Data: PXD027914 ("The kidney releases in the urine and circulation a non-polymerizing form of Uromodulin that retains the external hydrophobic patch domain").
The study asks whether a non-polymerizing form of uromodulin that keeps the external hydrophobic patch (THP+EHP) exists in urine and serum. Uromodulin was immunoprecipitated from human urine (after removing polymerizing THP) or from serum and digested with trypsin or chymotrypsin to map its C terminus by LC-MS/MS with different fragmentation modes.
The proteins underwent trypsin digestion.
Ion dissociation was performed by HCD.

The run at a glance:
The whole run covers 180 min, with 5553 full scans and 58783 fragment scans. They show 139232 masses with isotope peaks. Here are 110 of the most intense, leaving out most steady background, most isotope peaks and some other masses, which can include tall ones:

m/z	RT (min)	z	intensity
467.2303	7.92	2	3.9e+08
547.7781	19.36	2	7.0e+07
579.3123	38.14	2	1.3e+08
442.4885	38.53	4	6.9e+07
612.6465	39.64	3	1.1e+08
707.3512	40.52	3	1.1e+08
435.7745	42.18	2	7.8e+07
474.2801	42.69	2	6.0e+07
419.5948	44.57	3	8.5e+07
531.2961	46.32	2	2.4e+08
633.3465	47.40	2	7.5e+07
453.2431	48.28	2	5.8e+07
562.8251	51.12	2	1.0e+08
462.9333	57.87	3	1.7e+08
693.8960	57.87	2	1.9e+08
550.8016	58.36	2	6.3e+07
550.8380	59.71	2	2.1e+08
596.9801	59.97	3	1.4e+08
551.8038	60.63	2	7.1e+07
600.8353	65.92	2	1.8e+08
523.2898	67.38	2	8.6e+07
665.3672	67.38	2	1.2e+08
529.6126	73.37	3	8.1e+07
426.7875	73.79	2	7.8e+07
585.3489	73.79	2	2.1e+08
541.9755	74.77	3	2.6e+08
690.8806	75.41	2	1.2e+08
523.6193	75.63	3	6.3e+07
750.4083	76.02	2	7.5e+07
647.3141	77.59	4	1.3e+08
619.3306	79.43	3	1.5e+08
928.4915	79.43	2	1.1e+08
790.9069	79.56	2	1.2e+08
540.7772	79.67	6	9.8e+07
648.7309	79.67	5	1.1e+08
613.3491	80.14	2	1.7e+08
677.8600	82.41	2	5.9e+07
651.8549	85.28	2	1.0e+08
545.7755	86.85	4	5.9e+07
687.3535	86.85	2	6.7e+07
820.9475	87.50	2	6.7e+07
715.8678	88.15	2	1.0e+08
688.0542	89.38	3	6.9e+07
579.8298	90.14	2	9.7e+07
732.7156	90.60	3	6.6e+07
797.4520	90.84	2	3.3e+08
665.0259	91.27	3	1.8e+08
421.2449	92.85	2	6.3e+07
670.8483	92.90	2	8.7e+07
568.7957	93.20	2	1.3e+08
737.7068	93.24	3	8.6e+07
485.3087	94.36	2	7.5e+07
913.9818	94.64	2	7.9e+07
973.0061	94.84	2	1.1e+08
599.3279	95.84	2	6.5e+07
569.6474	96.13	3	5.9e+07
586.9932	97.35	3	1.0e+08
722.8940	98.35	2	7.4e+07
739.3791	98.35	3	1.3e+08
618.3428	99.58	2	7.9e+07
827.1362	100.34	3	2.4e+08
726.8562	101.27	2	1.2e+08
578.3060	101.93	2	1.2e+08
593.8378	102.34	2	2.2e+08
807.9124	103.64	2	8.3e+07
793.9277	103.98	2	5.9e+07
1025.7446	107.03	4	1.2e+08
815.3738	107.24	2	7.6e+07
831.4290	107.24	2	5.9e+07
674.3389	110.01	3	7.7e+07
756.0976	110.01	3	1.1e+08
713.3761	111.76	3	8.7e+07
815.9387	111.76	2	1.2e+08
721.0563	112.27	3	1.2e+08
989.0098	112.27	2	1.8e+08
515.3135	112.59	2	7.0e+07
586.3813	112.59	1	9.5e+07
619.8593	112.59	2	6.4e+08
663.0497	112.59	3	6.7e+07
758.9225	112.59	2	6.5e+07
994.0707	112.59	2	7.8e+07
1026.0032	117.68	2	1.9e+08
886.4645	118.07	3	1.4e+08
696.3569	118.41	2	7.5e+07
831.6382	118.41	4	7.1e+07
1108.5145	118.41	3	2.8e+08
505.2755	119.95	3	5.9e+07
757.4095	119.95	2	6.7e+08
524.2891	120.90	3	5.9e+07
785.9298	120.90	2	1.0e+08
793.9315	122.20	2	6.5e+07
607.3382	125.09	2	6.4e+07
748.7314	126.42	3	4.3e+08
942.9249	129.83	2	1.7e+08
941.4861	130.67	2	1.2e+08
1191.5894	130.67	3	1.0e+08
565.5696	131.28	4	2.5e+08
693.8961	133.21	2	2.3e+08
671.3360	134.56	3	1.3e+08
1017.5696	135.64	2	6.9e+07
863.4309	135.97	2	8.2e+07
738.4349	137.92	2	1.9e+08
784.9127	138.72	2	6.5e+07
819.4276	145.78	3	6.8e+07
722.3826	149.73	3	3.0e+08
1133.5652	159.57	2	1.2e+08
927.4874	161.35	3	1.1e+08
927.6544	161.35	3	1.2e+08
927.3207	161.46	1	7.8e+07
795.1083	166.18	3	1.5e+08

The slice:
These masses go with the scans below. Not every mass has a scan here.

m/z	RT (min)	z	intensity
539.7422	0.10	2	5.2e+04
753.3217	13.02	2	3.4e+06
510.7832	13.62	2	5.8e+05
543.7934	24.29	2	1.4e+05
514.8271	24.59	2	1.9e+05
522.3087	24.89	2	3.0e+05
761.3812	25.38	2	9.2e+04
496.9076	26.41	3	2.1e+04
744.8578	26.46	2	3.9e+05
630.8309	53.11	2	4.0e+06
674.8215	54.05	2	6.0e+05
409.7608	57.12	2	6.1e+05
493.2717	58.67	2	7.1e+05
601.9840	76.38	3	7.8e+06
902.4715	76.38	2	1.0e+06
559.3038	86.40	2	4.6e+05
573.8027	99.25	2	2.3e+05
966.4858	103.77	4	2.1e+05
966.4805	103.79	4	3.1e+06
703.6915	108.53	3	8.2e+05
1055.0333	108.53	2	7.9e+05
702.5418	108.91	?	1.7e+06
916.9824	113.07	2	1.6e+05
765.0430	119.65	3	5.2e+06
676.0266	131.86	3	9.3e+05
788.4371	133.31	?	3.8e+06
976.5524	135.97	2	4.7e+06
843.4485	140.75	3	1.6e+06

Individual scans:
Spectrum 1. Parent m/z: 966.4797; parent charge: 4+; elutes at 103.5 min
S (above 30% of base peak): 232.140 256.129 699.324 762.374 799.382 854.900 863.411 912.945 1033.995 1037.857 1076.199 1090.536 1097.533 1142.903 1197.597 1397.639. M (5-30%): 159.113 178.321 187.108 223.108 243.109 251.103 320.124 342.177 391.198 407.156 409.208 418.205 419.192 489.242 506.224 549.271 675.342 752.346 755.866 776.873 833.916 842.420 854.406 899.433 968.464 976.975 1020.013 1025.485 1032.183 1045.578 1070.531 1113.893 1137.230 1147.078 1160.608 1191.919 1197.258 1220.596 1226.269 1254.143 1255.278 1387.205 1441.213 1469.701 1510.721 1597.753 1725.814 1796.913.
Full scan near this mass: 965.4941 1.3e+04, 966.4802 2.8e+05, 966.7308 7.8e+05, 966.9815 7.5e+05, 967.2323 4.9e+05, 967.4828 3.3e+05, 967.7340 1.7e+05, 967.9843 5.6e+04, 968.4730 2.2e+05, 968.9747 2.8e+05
What each peak is: 159.113 = a2, 187.108 = b2, 223.108 = SY-CO internal, 232.140 = y2, 243.109 = QN internal, 251.103 = SY internal, 256.129 = b3-H2O, 342.177 = NQV internal, 418.205 = y4, 419.192 = b4-H2O, 489.242 = y5, 506.224 = b5-H2O, 549.271 = y11(2+), 675.342 = y7, 699.324 = y14(2+), 752.346 = b7, 755.866 = y15(2+), 762.374 = y8, 776.873 = b14-H2O(2+), 799.382 = y16(2+), 842.420 = b15(2+), 854.406 = y17-H2O(2+), 854.900 = y17-NH3(2+), 863.411 = y17(2+), 899.433 = y9, 912.945 = y18(2+), 968.464 = y19-NH3(2+), 976.975 = y19(2+), 1020.013 = b18(2+), 1025.485 = y20-NH3(2+), 1033.995 = y20(2+), 1037.857 = y29(3+), 1076.199 = y30(3+), 1090.536 = y21(2+), 1097.533 = y11, 1113.893 = y31(3+), 1142.903 = y32(3+), 1147.078 = y22(2+), 1197.258 = y33(3+), 1197.597 = y23(2+), 1226.269 = y34(3+), 1254.143 = y24(2+), 1255.278 = y35(3+), 1397.639 = y14, 1469.701 = b13, 1510.721 = y15, 1597.753 = y16, 1725.814 = y17, 1796.913 = b16
Best hit: VSSYSIDPQNHQLTLINQVQSLGNEPTHSSVAADGR
Match probability: 99%
Runners-up: nothing close

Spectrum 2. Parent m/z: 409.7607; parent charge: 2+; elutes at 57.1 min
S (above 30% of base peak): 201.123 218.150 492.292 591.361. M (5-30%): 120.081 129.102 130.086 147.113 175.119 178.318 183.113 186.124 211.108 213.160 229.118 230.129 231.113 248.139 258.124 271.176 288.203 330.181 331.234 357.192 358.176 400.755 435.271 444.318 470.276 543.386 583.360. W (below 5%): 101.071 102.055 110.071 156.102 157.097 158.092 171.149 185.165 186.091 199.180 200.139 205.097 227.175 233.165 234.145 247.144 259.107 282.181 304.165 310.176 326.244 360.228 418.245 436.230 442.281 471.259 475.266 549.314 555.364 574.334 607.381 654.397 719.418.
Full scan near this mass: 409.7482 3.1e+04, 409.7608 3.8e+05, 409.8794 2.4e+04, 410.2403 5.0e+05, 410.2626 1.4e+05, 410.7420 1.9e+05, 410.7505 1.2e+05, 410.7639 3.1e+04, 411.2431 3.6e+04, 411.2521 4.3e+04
What each peak is: 101.071 = a1, 120.081 = F immonium, 129.102 = y1-H2O, 130.086 = y1-NH3, 147.113 = y1, 185.165 = VL-CO internal, 199.180 = LL-CO internal, 200.139 = y2-H2O, 201.123 = y2-NH3, 213.160 = VL internal, 218.150 = y2, 227.175 = LL internal, 247.144 = FV internal, 248.139 = a2, 258.124 = b2-H2O, 259.107 = b2-NH3, 326.244 = VLL internal, 331.234 = y3, 357.192 = b3-H2O, 358.176 = b3-NH3, 360.228 = FVL internal, 400.755 = precursor-H2O(2+), 444.318 = y4, 470.276 = b4-H2O, 471.259 = b4-NH3, 543.386 = y5, 583.360 = b5-H2O, 654.397 = b6-H2O
Best hit: QFVLLAK
Match probability: 99%
Runners-up: nothing close

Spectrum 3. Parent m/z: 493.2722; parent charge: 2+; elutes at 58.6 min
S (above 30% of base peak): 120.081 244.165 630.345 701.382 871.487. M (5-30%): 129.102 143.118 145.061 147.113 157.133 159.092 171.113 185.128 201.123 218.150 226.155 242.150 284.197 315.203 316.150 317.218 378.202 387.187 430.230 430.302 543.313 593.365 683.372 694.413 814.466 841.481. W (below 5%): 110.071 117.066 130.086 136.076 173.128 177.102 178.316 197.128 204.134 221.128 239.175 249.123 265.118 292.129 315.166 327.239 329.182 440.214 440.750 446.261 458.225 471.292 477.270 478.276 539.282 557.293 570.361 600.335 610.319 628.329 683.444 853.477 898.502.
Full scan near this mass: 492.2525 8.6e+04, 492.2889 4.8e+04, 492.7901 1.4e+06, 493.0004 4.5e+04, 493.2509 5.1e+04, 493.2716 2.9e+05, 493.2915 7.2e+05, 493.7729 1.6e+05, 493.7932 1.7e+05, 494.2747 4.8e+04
What each peak is: 117.066 = a2, 120.081 = F immonium, 129.102 = y1-H2O, 130.086 = y1-NH3, 136.076 = Y immonium, 145.061 = b2, 147.113 = y1, 201.123 = y2-NH3, 218.150 = y2, 292.129 = b3, 317.218 = y3, 378.202 = TYL internal, 430.302 = y4, 440.750 = y8-H2O(2+), 477.270 = TYLV internal, 593.365 = y5, 694.413 = y6, 841.481 = y7, 898.502 = y8
Best hit: SGFTYLVAK
Match probability: 99%
Runners-up: nothing close
Looks chimeric with: IGIASLDAPK, charge 2, m/z 492.79; its peaks: 171.113 = b2, 244.165 = y2, 284.197 = b3, 315.203 = y3, 430.230 = y4, 543.313 = y5, 630.345 = y6, 701.382 = y7, 814.466 = y8, 871.487 = y9

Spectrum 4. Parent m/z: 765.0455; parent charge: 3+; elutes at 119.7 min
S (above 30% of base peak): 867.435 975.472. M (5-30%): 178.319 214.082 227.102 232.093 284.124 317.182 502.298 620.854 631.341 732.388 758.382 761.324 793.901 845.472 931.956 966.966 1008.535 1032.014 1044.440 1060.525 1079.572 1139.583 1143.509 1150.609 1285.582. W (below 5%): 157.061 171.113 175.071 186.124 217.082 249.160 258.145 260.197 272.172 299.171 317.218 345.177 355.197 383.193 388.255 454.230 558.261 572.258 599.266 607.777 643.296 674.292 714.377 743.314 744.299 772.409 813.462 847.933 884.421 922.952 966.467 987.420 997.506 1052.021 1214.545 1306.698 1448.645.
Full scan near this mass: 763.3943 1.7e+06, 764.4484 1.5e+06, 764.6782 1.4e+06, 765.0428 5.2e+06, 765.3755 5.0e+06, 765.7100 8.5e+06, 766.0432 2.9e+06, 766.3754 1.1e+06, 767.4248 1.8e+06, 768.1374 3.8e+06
What each peak is: 260.197 = y2, 284.124 = b3-NH3, 299.171 = GVAA internal, 317.218 = y3, 383.193 = PEGV internal, 388.255 = y4, 454.230 = PEGVA internal, 502.298 = y5, 572.258 = b12(2+), 599.266 = b13-NH3(2+), 607.777 = b13(2+), 631.341 = y6, 643.296 = b14(2+), 674.292 = b7, 714.377 = y7-H2O, 732.388 = y7, 743.314 = b8-H2O, 744.299 = b8-NH3, 758.382 = y15-NH3(2+), 761.324 = b8, 845.472 = y8, 987.420 = b10, 1008.535 = y9, 1044.440 = b11, 1052.021 = y21-H2O(2+), 1079.572 = y10, 1143.509 = b12, 1150.609 = y11, 1214.545 = b13, 1285.582 = b14, 1306.698 = y13, 1448.645 = b15
Best hit: GDKGMNASPEGVAAYLTENAGKL
Match probability: 99%
Runners-up: nothing close

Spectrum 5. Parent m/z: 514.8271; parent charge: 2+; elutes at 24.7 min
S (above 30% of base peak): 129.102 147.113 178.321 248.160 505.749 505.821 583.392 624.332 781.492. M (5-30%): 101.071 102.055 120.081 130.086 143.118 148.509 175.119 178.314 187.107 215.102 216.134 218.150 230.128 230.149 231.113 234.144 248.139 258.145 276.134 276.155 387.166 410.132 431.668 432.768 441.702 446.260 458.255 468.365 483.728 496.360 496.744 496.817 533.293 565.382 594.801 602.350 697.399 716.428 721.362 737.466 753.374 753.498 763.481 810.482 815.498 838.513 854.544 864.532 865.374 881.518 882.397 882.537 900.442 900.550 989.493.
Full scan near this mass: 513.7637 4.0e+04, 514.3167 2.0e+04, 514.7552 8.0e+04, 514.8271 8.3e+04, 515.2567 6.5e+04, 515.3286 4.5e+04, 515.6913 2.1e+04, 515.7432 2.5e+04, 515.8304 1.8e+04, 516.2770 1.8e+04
What each peak is: 129.102 = y1-H2O, 130.086 = y1-NH3, 147.113 = y1, 230.149 = y2-H2O, 248.160 = y2, 258.145 = y5-H2O(2+), 432.768 = b8-H2O(2+), 446.260 = y4, 468.365 = a4, 496.360 = b4, 505.821 = precursor-H2O(2+), 533.293 = y5, 565.382 = b5-H2O, 583.392 = b5, 753.498 = a7, 763.481 = b7-H2O, 781.492 = b7, 854.544 = a8, 864.532 = b8-H2O, 882.537 = b8
Best hit: RLLISPTTK
Match probability: 98%
Runners-up: nothing close

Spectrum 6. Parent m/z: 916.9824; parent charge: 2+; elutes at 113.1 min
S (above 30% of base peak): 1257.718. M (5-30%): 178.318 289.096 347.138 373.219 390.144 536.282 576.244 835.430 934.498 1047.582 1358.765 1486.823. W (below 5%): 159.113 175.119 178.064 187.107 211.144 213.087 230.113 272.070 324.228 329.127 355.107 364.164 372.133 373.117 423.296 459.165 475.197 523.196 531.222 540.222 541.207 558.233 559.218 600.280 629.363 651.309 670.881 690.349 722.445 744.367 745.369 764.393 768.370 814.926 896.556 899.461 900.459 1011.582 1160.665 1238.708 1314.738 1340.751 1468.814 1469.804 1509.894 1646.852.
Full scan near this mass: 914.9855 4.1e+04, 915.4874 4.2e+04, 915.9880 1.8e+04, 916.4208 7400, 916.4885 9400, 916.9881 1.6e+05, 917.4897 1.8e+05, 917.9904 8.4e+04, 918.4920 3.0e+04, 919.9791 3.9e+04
What each peak is: 159.113 = a2, 175.119 = y1, 187.107 = b2, 211.144 = PI internal, 230.113 = QT internal, 289.096 = C(+57.02)Q internal, 324.228 = PII internal, 329.127 = b3-H2O, 347.138 = b3, 372.133 = C(+57.02)QT-H2O internal, 373.219 = y3, 390.144 = C(+57.02)QT internal, 423.296 = PIIV internal, 475.197 = b4, 536.282 = y4, 558.233 = b5-H2O, 559.218 = b5-NH3, 576.244 = b5, 629.363 = y11(2+), 651.309 = y5, 670.881 = y12-H2O(2+), 764.393 = y6, 768.370 = b7-H2O, 814.926 = y14-H2O(2+), 835.430 = y7, 899.461 = b8, 934.498 = y8, 1047.582 = y9, 1160.665 = y10, 1257.718 = y11, 1340.751 = y12-H2O, 1358.765 = y12, 1468.814 = y13-H2O, 1469.804 = y13-NH3, 1486.823 = y13, 1646.852 = y14
Best hit: SVC(+57.02)QTPIIVALDYPTR
Match probability: 99%
Runners-up: nothing close

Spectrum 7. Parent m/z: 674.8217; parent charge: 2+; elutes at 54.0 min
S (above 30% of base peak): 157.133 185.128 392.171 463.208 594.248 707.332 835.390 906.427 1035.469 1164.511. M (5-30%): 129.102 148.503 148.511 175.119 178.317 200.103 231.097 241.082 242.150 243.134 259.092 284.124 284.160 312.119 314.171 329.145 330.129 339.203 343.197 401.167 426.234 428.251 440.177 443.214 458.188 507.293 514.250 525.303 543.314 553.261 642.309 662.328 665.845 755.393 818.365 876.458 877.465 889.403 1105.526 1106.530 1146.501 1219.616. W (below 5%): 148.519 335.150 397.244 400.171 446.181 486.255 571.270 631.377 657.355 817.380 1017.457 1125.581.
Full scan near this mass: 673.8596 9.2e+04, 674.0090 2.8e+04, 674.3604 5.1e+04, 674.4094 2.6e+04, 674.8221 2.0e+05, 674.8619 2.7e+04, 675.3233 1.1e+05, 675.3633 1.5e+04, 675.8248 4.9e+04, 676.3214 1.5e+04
What each peak is: 157.133 = a2, 175.119 = y1, 185.128 = b2, 200.103 = AQ internal, 231.097 = EE-CO internal, 241.082 = EE-H2O internal, 242.150 = QL internal, 243.134 = IE internal, 259.092 = EE internal, 312.119 = EEA-H2O internal, 314.171 = b3, 329.145 = EAQ internal, 330.129 = EEA internal, 335.150 = y2, 392.171 = y3, 443.214 = b4, 446.181 = y4-NH3, 458.188 = EEAQ internal, 463.208 = y4, 486.255 = a5, 514.250 = b5, 594.248 = y5, 642.309 = b6, 707.332 = y6, 755.393 = b7, 818.365 = y7-NH3, 835.390 = y7, 889.403 = y8-NH3, 906.427 = y8, 1017.457 = y9-H2O, 1035.469 = y9, 1146.501 = y10-H2O, 1164.511 = y10
Best hit: AIEEAQLMAGC(+57.02)R
Match probability: 99%
Runners-up: nothing close

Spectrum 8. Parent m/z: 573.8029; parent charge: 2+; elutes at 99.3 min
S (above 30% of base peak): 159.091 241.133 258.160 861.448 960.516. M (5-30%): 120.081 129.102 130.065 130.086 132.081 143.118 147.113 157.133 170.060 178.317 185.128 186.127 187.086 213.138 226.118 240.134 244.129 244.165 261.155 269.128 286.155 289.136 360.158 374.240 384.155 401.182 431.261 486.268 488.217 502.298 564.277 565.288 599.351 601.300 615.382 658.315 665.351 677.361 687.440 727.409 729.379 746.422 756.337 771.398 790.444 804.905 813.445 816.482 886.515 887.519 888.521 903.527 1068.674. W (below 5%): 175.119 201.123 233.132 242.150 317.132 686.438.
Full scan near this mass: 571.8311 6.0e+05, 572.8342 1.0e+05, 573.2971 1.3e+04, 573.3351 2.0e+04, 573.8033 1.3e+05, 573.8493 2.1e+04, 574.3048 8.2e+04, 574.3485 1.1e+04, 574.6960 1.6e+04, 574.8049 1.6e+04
What each peak is: 129.102 = y1-H2O, 130.086 = y1-NH3, 147.113 = y1, 157.133 = LA-CO internal, 159.091 = W immonium, 185.128 = LA internal, 242.150 = LAG internal, 244.129 = y2-NH3, 258.160 = a2, 261.155 = y2, 286.155 = b2, 360.158 = DML internal, 374.240 = y3, 401.182 = b3, 431.261 = y4, 502.298 = y5, 565.288 = precursor-NH3(2+), 615.382 = y6, 746.422 = y7, 861.448 = y8, 960.516 = y9
Best hit: WVDMLAGLNK
Match probability: 99%
Runners-up: nothing close

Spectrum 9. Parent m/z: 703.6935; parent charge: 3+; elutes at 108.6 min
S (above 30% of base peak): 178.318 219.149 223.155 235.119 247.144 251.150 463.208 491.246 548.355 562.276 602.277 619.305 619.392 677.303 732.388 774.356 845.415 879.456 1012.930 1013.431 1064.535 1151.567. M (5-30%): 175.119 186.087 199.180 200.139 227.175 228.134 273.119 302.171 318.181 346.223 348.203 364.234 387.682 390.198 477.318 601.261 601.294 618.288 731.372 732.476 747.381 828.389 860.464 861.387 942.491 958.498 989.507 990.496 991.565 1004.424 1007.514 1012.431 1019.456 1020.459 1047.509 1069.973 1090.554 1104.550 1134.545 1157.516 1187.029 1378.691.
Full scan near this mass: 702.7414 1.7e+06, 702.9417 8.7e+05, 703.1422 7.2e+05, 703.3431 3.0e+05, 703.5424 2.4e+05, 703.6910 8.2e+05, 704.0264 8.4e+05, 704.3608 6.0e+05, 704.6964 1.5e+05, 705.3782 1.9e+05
What each peak is: 186.087 = GQ internal, 200.139 = IN-CO internal, 219.149 = a2, 228.134 = IN internal, 247.144 = b2, 273.119 = SGQ internal, 318.181 = b3, 390.198 = y3, 491.246 = y4, 601.261 = b6-NH3, 601.294 = y5-H2O, 602.277 = y5-NH3, 618.288 = b6, 619.305 = y5, 731.372 = b7, 732.388 = y6, 828.389 = b8-NH3, 845.415 = b8, 879.456 = y7, 958.498 = b9, 989.507 = y8-H2O, 990.496 = y8-NH3, 1007.514 = y8, 1047.509 = y9-NH3, 1064.535 = y9, 1134.545 = y10-NH3, 1151.567 = y10, 1378.691 = y12
Best hit: VFAENGINISGQFLQTNEK
Match probability: 99%
Runners-up: nothing close
Looks chimeric with: HLILAAIEEFPHIPVC(+57.02)MHQDHGTSPDVC(+57.02)QR, charge 5, m/z 702.34; its peaks: 175.119 = y1, 251.150 = b2, 364.234 = b3, 463.208 = y3, 477.318 = b4, 548.355 = b5, 562.276 = y4, 619.392 = b6, 677.303 = y5, 732.476 = b7, 774.356 = y6, 861.387 = y7, 1019.456 = y9

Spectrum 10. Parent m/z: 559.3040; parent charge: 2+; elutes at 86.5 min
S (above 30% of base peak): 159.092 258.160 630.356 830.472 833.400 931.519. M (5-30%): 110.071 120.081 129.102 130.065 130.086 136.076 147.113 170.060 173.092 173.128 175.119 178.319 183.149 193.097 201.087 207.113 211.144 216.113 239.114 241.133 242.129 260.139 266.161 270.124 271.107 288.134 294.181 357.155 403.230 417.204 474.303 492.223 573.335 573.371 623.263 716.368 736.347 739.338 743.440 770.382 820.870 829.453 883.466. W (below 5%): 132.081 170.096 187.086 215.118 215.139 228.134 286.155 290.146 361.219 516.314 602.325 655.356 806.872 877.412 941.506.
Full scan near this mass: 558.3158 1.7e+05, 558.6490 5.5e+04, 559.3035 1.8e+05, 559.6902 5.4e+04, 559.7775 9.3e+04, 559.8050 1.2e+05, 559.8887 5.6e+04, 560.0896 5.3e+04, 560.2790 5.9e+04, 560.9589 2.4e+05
What each peak is: 159.092 = W immonium, 175.119 = y1, 228.134 = LGG internal, 260.139 = a2, 270.124 = b2-H2O, 288.134 = b2, 290.146 = y2, 357.155 = b3-H2O, 403.230 = y3, 516.314 = y4, 573.335 = y5, 630.356 = y6, 743.440 = y7, 830.472 = y8, 931.519 = y9
Best hit: WTSLGGLIDR
Match probability: 99%
Runners-up: nothing close

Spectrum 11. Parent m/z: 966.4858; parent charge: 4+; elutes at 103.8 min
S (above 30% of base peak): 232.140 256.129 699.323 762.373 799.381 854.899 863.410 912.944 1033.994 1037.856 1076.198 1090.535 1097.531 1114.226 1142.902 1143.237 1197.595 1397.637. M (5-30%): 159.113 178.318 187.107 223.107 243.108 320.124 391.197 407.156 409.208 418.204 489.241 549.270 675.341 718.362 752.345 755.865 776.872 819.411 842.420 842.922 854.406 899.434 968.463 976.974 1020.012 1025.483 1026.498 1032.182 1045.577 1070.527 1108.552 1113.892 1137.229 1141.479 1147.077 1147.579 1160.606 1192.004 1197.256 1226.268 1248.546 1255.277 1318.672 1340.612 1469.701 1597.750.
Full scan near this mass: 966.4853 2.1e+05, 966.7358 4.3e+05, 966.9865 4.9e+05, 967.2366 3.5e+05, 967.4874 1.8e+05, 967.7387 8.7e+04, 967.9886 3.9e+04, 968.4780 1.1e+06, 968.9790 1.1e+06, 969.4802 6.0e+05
Same precursor as scan 1 and at about the same time. Shared peaks include scan 1's y23(2+), y29(3+), y30(3+), y31(3+), y32(3+), y33(3+), y34(3+) and y35(3+).
What each peak is: 159.113 = a2, 187.107 = b2, 232.140 = y2, 243.108 = QN internal, 256.129 = b3-H2O, 418.204 = y4, 489.241 = y5, 549.270 = y11(2+), 675.341 = y7, 699.323 = y14(2+), 718.362 = PQNHQL internal, 752.345 = b7, 755.865 = y15(2+), 762.373 = y8, 776.872 = b14-H2O(2+), 799.381 = y16(2+), 842.420 = b15(2+), 842.922 = b15(2+)+i, 854.406 = y17-H2O(2+), 854.899 = y17-NH3(2+), 863.410 = y17(2+), 899.434 = y9, 912.944 = y18(2+), 968.463 = y19-NH3(2+), 976.974 = y19(2+), 1020.012 = b18(2+), 1025.483 = y20-NH3(2+), 1033.994 = y20(2+), 1037.856 = y29(3+), 1076.198 = y30(3+), 1090.535 = y21(2+), 1097.531 = y11, 1113.892 = y31(3+), 1114.226 = y31(3+)+i, 1142.902 = y32(3+), 1143.237 = y32(3+)+i, 1147.077 = y22(2+), 1147.579 = y22(2+)+i, 1197.256 = y33(3+), 1197.595 = y23(2+), 1226.268 = y34(3+), 1255.277 = y35(3+), 1340.612 = y13, 1397.637 = y14, 1469.701 = b13, 1597.750 = y16
Best hit: VSSYSIDPQNHQLTLINQVQSLGNEPTHSSVAADGR
Match probability: 90%
Runners-up: nothing close

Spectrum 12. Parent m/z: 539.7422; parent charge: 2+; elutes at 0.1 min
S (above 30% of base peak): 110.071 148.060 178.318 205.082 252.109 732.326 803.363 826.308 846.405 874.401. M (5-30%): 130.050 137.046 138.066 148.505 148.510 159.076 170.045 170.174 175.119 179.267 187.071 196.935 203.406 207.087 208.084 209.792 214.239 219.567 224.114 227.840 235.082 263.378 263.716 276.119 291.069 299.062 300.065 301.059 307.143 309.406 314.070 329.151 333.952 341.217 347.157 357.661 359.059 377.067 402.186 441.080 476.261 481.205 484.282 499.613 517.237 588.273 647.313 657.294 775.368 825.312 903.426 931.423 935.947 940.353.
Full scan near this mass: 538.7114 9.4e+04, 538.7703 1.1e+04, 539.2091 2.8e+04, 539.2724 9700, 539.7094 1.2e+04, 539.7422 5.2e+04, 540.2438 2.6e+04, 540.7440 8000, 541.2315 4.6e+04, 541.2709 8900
What each peak is: 130.050 = y1-H2O, 148.060 = y1, 187.071 = y2-H2O, 205.082 = y2, 276.119 = y3, 347.157 = y4, 357.661 = b8-H2O(2+), 402.186 = b9(2+), 517.237 = b5, 588.273 = b6, 657.294 = b7-H2O, 732.326 = b8, 775.368 = a9, 803.363 = b9, 846.405 = a10, 874.401 = b10, 903.426 = a11, 931.423 = b11
Best hit: RSSADASGAAGE
Match probability: 99%
Runners-up: nothing close

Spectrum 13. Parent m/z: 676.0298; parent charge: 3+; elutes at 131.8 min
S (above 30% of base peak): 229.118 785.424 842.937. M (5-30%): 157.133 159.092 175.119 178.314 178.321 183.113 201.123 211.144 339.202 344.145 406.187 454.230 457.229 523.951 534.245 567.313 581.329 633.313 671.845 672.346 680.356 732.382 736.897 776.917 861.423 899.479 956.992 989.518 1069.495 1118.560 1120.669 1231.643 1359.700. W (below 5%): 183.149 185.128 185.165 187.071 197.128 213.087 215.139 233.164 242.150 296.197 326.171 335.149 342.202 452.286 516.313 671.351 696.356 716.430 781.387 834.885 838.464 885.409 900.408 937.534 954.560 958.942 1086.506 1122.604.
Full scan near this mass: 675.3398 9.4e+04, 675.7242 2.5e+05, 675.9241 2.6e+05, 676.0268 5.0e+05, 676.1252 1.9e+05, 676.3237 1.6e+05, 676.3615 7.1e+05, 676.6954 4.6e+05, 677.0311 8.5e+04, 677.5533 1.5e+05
What each peak is: 175.119 = y1, 183.149 = PL-CO internal, 201.123 = a2, 211.144 = PL internal, 213.087 = DP internal, 229.118 = b2, 242.150 = LQ internal, 326.171 = IDP internal, 335.149 = y2, 339.202 = PLQ internal, 342.202 = b3, 344.145 = DID internal, 406.187 = y3, 452.286 = PLQL internal, 454.230 = DPLQ internal, 457.229 = b4, 534.245 = y4, 581.329 = PLQLE internal, 633.313 = y5, 671.351 = y11-H2O(2+), 671.845 = y11-NH3(2+), 672.346 = y11-NH3(2+)+i, 680.356 = y11(2+), 732.382 = y6, 736.897 = y12(2+), 776.917 = y13-NH3(2+), 785.424 = y13(2+), 842.937 = y14(2+), 861.423 = y7, 899.479 = y15(2+), 956.992 = y16(2+), 989.518 = y8, 1118.560 = y9, 1231.643 = y10, 1359.700 = y11
Best hit: LDIDPLQLEKEVVQAC(+57.02)R
Match probability: 50%
Runners-up: IDIDPLQLEKEVVQAC(+57.02)R [50%]
Mass alone cannot separate the I and L versions.

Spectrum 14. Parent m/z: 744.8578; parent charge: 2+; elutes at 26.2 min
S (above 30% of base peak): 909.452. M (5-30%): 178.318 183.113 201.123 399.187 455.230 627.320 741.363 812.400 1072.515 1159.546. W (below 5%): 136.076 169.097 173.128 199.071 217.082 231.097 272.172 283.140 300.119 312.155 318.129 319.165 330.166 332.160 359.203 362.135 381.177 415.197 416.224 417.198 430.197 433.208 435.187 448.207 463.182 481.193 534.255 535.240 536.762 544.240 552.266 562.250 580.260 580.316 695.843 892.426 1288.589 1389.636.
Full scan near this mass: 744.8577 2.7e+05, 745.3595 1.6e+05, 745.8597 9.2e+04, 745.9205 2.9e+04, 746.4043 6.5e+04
What each peak is: 136.076 = Y immonium, 169.097 = PA internal, 173.128 = a2, 183.113 = b2-H2O, 199.071 = ES-H2O internal, 201.123 = b2, 217.082 = ES internal, 231.097 = TE internal, 272.172 = y2, 283.140 = PAN internal, 300.119 = TES-H2O internal, 312.155 = b3-H2O, 318.129 = TES internal, 330.166 = b3, 332.160 = YPA internal, 359.203 = y3, 399.187 = b4-H2O, 416.224 = y4, 417.198 = b4, 455.230 = y9(2+), 481.193 = TESY internal, 536.762 = y10(2+), 552.266 = a5, 562.250 = b5-H2O, 580.260 = b5, 627.320 = y6, 741.363 = y7, 812.400 = y8, 892.426 = y9-NH3, 909.452 = y9, 1072.515 = y10, 1159.546 = y11, 1288.589 = y12, 1389.636 = y13
Best hit: VTESYPANPNGSPR
Match probability: 99%
Runners-up: nothing close

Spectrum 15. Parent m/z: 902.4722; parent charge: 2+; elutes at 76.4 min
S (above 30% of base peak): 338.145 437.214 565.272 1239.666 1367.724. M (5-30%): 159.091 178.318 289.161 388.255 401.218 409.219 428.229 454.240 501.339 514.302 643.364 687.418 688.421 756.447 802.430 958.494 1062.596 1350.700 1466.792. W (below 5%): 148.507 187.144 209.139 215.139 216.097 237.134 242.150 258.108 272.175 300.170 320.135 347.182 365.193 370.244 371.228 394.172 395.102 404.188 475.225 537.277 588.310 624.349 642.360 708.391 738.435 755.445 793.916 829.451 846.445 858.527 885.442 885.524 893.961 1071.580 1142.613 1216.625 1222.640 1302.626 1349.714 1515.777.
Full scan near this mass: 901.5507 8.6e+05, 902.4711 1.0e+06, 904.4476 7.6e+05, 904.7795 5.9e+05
What each peak is: 209.139 = HV-CO internal, 237.134 = HV internal, 242.150 = QI internal, 258.108 = EQ internal, 289.161 = y2, 320.135 = b3-H2O, 338.145 = b3, 365.193 = HVQ internal, 404.188 = y3, 409.219 = a4, 437.214 = b4, 475.225 = y4, 537.277 = a5, 565.272 = b5, 588.310 = y5, 793.916 = y14-NH3(2+), 802.430 = y14(2+), 829.451 = y7, 846.445 = b8, 893.961 = precursor-NH3(2+), 958.494 = y8, 1071.580 = y9, 1142.613 = y10, 1216.625 = b11, 1222.640 = y11-NH3, 1239.666 = y11, 1349.714 = y12-H2O, 1350.700 = y12-NH3, 1367.724 = y12, 1466.792 = y13, 1515.777 = b14
Best hit: AEHVQPAIEQILADNR
Match probability: 99%
Runners-up: nothing close

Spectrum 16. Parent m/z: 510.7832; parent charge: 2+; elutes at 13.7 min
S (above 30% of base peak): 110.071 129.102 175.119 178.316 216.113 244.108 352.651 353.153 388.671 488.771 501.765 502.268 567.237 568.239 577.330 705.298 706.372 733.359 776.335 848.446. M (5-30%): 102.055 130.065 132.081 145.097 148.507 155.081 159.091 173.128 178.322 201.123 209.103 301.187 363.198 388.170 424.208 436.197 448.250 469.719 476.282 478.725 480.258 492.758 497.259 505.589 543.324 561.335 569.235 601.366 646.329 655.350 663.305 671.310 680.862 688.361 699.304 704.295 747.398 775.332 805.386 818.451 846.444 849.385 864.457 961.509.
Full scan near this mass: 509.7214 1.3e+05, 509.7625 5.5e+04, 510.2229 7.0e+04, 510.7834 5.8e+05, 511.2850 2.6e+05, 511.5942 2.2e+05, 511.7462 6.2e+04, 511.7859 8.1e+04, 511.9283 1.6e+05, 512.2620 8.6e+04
What each peak is: 175.119 = y1, 502.268 = precursor-NH3(2+), 543.324 = y5, 646.329 = b6, 733.359 = b7, 818.451 = a8, 846.444 = b8, 864.457 = y8
Best hit: RGYTPASIR
Match probability: 99%
Runners-up: nothing close

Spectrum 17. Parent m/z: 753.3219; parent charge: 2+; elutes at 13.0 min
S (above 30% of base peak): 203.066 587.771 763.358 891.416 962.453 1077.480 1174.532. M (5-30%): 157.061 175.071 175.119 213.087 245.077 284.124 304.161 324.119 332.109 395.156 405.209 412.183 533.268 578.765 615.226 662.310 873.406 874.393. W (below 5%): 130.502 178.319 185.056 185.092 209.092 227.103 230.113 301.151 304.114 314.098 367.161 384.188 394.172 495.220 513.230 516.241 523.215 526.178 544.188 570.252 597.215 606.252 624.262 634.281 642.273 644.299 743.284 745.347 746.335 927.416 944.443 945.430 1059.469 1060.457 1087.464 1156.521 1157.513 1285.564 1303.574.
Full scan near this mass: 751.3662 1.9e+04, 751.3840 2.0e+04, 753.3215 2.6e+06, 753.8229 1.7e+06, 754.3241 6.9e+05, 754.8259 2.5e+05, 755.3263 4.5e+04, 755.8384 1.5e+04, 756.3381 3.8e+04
What each peak is: 175.071 = a2, 175.119 = y1, 185.056 = b2-H2O, 185.092 = PD-CO internal, 203.066 = b2, 209.092 = EP-H2O internal, 213.087 = PD internal, 227.103 = EP internal, 230.113 = QT internal, 245.077 = DE internal, 284.124 = PDA internal, 301.151 = AQT internal, 304.114 = a3, 304.161 = y2, 314.098 = b3-H2O, 332.109 = b3, 405.209 = y3, 412.183 = PDAQ internal, 513.230 = PDAQT internal, 516.241 = y4-NH3, 526.178 = b5-H2O, 533.268 = y4, 544.188 = b5, 578.765 = y10-H2O(2+), 587.771 = y10(2+), 597.215 = b6-H2O, 615.226 = b6, 642.273 = PDAQTE internal, 644.299 = y5-H2O, 662.310 = y5, 743.284 = b7, 745.347 = y6-H2O, 746.335 = y6-NH3, 763.358 = y6, 873.406 = y7-H2O, 874.393 = y7-NH3, 891.416 = y7, 944.443 = y8-H2O, 945.430 = y8-NH3, 962.453 = y8, 1059.469 = y9-H2O, 1060.457 = y9-NH3, 1077.480 = y9, 1156.521 = y10-H2O, 1157.513 = y10-NH3, 1174.532 = y10, 1285.564 = y11-H2O, 1303.574 = y11
Best hit: SDEPDAQTEQTER
Match probability: 99%
Runners-up: nothing close

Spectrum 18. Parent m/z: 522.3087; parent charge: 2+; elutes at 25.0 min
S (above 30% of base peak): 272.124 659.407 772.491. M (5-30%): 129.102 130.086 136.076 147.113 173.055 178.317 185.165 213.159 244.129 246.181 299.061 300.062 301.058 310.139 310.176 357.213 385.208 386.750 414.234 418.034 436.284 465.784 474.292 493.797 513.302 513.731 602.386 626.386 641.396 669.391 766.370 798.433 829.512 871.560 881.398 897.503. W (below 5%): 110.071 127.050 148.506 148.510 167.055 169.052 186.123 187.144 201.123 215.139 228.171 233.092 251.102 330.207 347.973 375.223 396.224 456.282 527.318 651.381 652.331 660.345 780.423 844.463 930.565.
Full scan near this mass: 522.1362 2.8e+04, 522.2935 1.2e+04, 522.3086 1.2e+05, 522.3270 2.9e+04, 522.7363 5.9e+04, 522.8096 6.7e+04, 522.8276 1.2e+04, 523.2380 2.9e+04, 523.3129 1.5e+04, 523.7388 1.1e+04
What each peak is: 129.102 = y1-H2O, 130.086 = y1-NH3, 147.113 = y1, 173.055 = b2, 185.165 = VI-CO internal, 186.123 = GK internal, 213.159 = VI internal, 228.171 = y2-H2O, 244.129 = a3, 246.181 = y2, 272.124 = b3, 330.207 = y6(2+), 357.213 = y3-H2O, 375.223 = y3, 385.208 = b4, 386.750 = y7(2+), 414.234 = GKVE internal, 436.284 = y8(2+), 456.282 = y4-H2O, 474.292 = y4, 493.797 = y9(2+), 513.302 = precursor-H2O(2+), 602.386 = y5, 641.396 = y6-H2O, 651.381 = b7-H2O, 659.407 = y6, 669.391 = b7, 772.491 = y7, 780.423 = b8-H2O, 798.433 = b8, 871.560 = y8, 897.503 = b9
Best hit: GDVIGKVEVK
Match probability: 99%
Runners-up: nothing close

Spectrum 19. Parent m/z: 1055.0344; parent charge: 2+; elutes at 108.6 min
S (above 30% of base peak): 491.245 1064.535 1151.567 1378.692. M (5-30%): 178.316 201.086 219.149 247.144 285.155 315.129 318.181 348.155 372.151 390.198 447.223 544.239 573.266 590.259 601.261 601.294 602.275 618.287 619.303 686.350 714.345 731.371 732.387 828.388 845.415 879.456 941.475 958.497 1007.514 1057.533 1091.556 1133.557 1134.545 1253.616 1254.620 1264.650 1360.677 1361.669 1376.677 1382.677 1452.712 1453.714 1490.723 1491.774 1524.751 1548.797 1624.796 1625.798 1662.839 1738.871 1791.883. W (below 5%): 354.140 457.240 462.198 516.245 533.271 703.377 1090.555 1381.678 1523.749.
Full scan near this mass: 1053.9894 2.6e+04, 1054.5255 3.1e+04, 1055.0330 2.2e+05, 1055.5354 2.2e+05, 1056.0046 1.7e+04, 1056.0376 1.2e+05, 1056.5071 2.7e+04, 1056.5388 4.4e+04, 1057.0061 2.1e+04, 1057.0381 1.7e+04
The same neutral mass as scan 9, in a different charge state and at about the same time. The peaks in common include scan 9's y4, y5, y6, y7, y8, y9, y10 and y12.
What each peak is: 201.086 = AE internal, 219.149 = a2, 247.144 = b2, 285.155 = NGI internal, 315.129 = AEN internal, 318.181 = b3, 348.155 = FAE internal, 372.151 = AENG internal, 390.198 = y3, 447.223 = b4, 457.240 = LQTN internal, 462.198 = FAEN internal, 491.245 = y4, 544.239 = b5-NH3, 601.261 = b6-NH3, 601.294 = y5-H2O, 602.275 = y5-NH3, 618.287 = b6, 619.303 = y5, 703.377 = a7, 714.345 = b7-NH3, 731.371 = b7, 732.387 = y6, 828.388 = b8-NH3, 845.415 = b8, 879.456 = y7, 941.475 = b9-NH3, 958.497 = b9, 1007.514 = y8, 1064.535 = y9, 1133.557 = y10-H2O, 1134.545 = y10-NH3, 1151.567 = y10, 1264.650 = y11, 1361.669 = y12-NH3, 1378.692 = y12, 1491.774 = y13, 1548.797 = y14, 1662.839 = y15, 1791.883 = y16
Best hit: VFAENGINISGQFLQTNEK
Match probability: 99%
Runners-up: nothing close

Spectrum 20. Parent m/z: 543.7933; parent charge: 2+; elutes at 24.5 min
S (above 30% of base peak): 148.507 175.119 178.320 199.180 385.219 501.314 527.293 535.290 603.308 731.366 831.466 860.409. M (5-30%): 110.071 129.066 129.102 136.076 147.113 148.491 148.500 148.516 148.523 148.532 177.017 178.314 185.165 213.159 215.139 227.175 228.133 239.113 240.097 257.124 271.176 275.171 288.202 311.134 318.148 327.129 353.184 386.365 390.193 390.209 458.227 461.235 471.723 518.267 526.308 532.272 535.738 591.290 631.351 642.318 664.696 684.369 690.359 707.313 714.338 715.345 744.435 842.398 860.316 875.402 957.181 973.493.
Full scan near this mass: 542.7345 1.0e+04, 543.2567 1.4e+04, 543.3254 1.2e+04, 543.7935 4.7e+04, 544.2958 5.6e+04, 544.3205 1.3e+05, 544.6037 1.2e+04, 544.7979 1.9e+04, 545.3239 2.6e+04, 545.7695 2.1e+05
What each peak is: 129.102 = y1-H2O, 147.113 = y1, 199.180 = a2, 227.175 = b2, 275.171 = y3, 461.235 = y5, 532.272 = y6, 603.308 = y7, 714.338 = y8-NH3, 731.366 = y8, 842.398 = y9-H2O, 860.409 = y9, 973.493 = y10
Best hit: LLEQAAADGAK
Match probability: 99%
Runners-up: nothing close
Looks chimeric with: QQSLLQGTGR, charge 2, m/z 544.30; its peaks: 175.119 = y1, 257.124 = b2, 390.209 = y4, 518.267 = y5, 631.351 = y6, 744.435 = y7, 831.466 = y8

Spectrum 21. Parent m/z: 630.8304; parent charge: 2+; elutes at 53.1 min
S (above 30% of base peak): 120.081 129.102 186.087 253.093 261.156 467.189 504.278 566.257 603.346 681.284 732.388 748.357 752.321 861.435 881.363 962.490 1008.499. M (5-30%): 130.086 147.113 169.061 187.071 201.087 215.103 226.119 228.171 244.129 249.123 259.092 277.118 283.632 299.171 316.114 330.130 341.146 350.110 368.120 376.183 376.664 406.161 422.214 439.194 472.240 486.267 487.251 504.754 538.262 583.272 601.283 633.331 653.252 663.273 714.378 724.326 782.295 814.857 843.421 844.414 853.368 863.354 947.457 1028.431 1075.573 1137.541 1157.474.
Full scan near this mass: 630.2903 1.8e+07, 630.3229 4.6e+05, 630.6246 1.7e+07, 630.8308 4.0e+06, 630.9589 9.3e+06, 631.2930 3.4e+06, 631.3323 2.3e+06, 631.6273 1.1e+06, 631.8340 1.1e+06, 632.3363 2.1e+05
What each peak is: 169.061 = b2-NH3, 186.087 = b2, 299.171 = b3, 633.331 = y6, 748.357 = y7, 844.414 = y8-NH3, 861.435 = y8, 962.490 = y9, 1075.573 = y10
Best hit: GQITLDSNLSGR
Match probability: 90%
Runners-up: nothing close
Looks chimeric with: HDDVVDAEFEEVKDNK, charge 3, m/z 630.29; its peaks: 147.113 = y1, 253.093 = b2, 261.156 = y2, 368.120 = b3, 376.183 = y3, 467.189 = b4, 504.278 = y4, 566.257 = b5, 603.346 = y5, 681.284 = b6, 732.388 = y6, 752.321 = b7, 881.363 = b8, 1008.499 = y8, 1028.431 = b9, 1137.541 = y9, 1157.474 = b10

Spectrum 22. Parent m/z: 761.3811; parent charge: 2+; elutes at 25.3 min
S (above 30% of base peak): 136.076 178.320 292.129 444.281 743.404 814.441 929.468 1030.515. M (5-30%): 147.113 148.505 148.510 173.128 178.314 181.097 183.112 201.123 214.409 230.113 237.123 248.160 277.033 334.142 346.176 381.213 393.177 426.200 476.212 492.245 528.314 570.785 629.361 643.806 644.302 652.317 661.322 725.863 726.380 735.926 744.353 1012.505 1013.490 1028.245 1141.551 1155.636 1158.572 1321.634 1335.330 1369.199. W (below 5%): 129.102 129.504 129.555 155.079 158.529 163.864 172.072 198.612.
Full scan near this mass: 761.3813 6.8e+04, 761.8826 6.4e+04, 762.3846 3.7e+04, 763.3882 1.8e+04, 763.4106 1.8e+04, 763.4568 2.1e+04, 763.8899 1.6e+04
What each peak is: 129.102 = y1-H2O, 136.076 = Y immonium, 147.113 = y1, 172.072 = NG internal, 173.128 = a2, 183.112 = b2-H2O, 201.123 = b2, 230.113 = QT internal, 248.160 = y2, 292.129 = YQ internal, 346.176 = b3-H2O, 393.177 = TYQ internal, 444.281 = y4, 492.245 = b4, 570.785 = y11-H2O(2+), 629.361 = y6, 652.317 = y12-H2O(2+), 661.322 = y12(2+), 726.380 = y7-NH3, 743.404 = y7, 814.441 = y8, 929.468 = y9, 1012.505 = y10-H2O, 1013.490 = y10-NH3, 1030.515 = y10, 1141.551 = y11-NH3, 1158.572 = y11, 1321.634 = y12
Best hit: VTYQTDANGQPVTK
Match probability: 99%
Runners-up: nothing close

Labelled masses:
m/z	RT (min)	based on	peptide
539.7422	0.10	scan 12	RSSADASGAAGE
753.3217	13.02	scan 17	SDEPDAQTEQTER
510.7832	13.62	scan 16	RGYTPASIR
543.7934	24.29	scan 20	LLEQAAADGAK
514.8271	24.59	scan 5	RLLISPTTK
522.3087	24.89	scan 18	GDVIGKVEVK
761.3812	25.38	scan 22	VTYQTDANGQPVTK
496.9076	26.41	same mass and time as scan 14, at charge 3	VTESYPANPNGSPR
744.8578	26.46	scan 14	VTESYPANPNGSPR
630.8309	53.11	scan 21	GQITLDSNLSGR
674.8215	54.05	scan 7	AIEEAQLMAGC(+57.02)R
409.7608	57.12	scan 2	QFVLLAK
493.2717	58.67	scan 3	SGFTYLVAK
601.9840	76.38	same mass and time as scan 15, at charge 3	AEHVQPAIEQILADNR
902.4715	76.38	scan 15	AEHVQPAIEQILADNR
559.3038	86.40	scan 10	WTSLGGLIDR
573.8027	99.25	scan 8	WVDMLAGLNK
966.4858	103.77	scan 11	VSSYSIDPQNHQLTLINQVQSLGNEPTHSSVAADGR
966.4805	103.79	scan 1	VSSYSIDPQNHQLTLINQVQSLGNEPTHSSVAADGR
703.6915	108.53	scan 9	VFAENGINISGQFLQTNEK
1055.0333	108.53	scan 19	VFAENGINISGQFLQTNEK
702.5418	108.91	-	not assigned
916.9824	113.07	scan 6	SVC(+57.02)QTPIIVALDYPTR
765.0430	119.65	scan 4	GDKGMNASPEGVAAYLTENAGKL
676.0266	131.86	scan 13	LDIDPLQLEKEVVQAC(+57.02)R (I or L uncertain)
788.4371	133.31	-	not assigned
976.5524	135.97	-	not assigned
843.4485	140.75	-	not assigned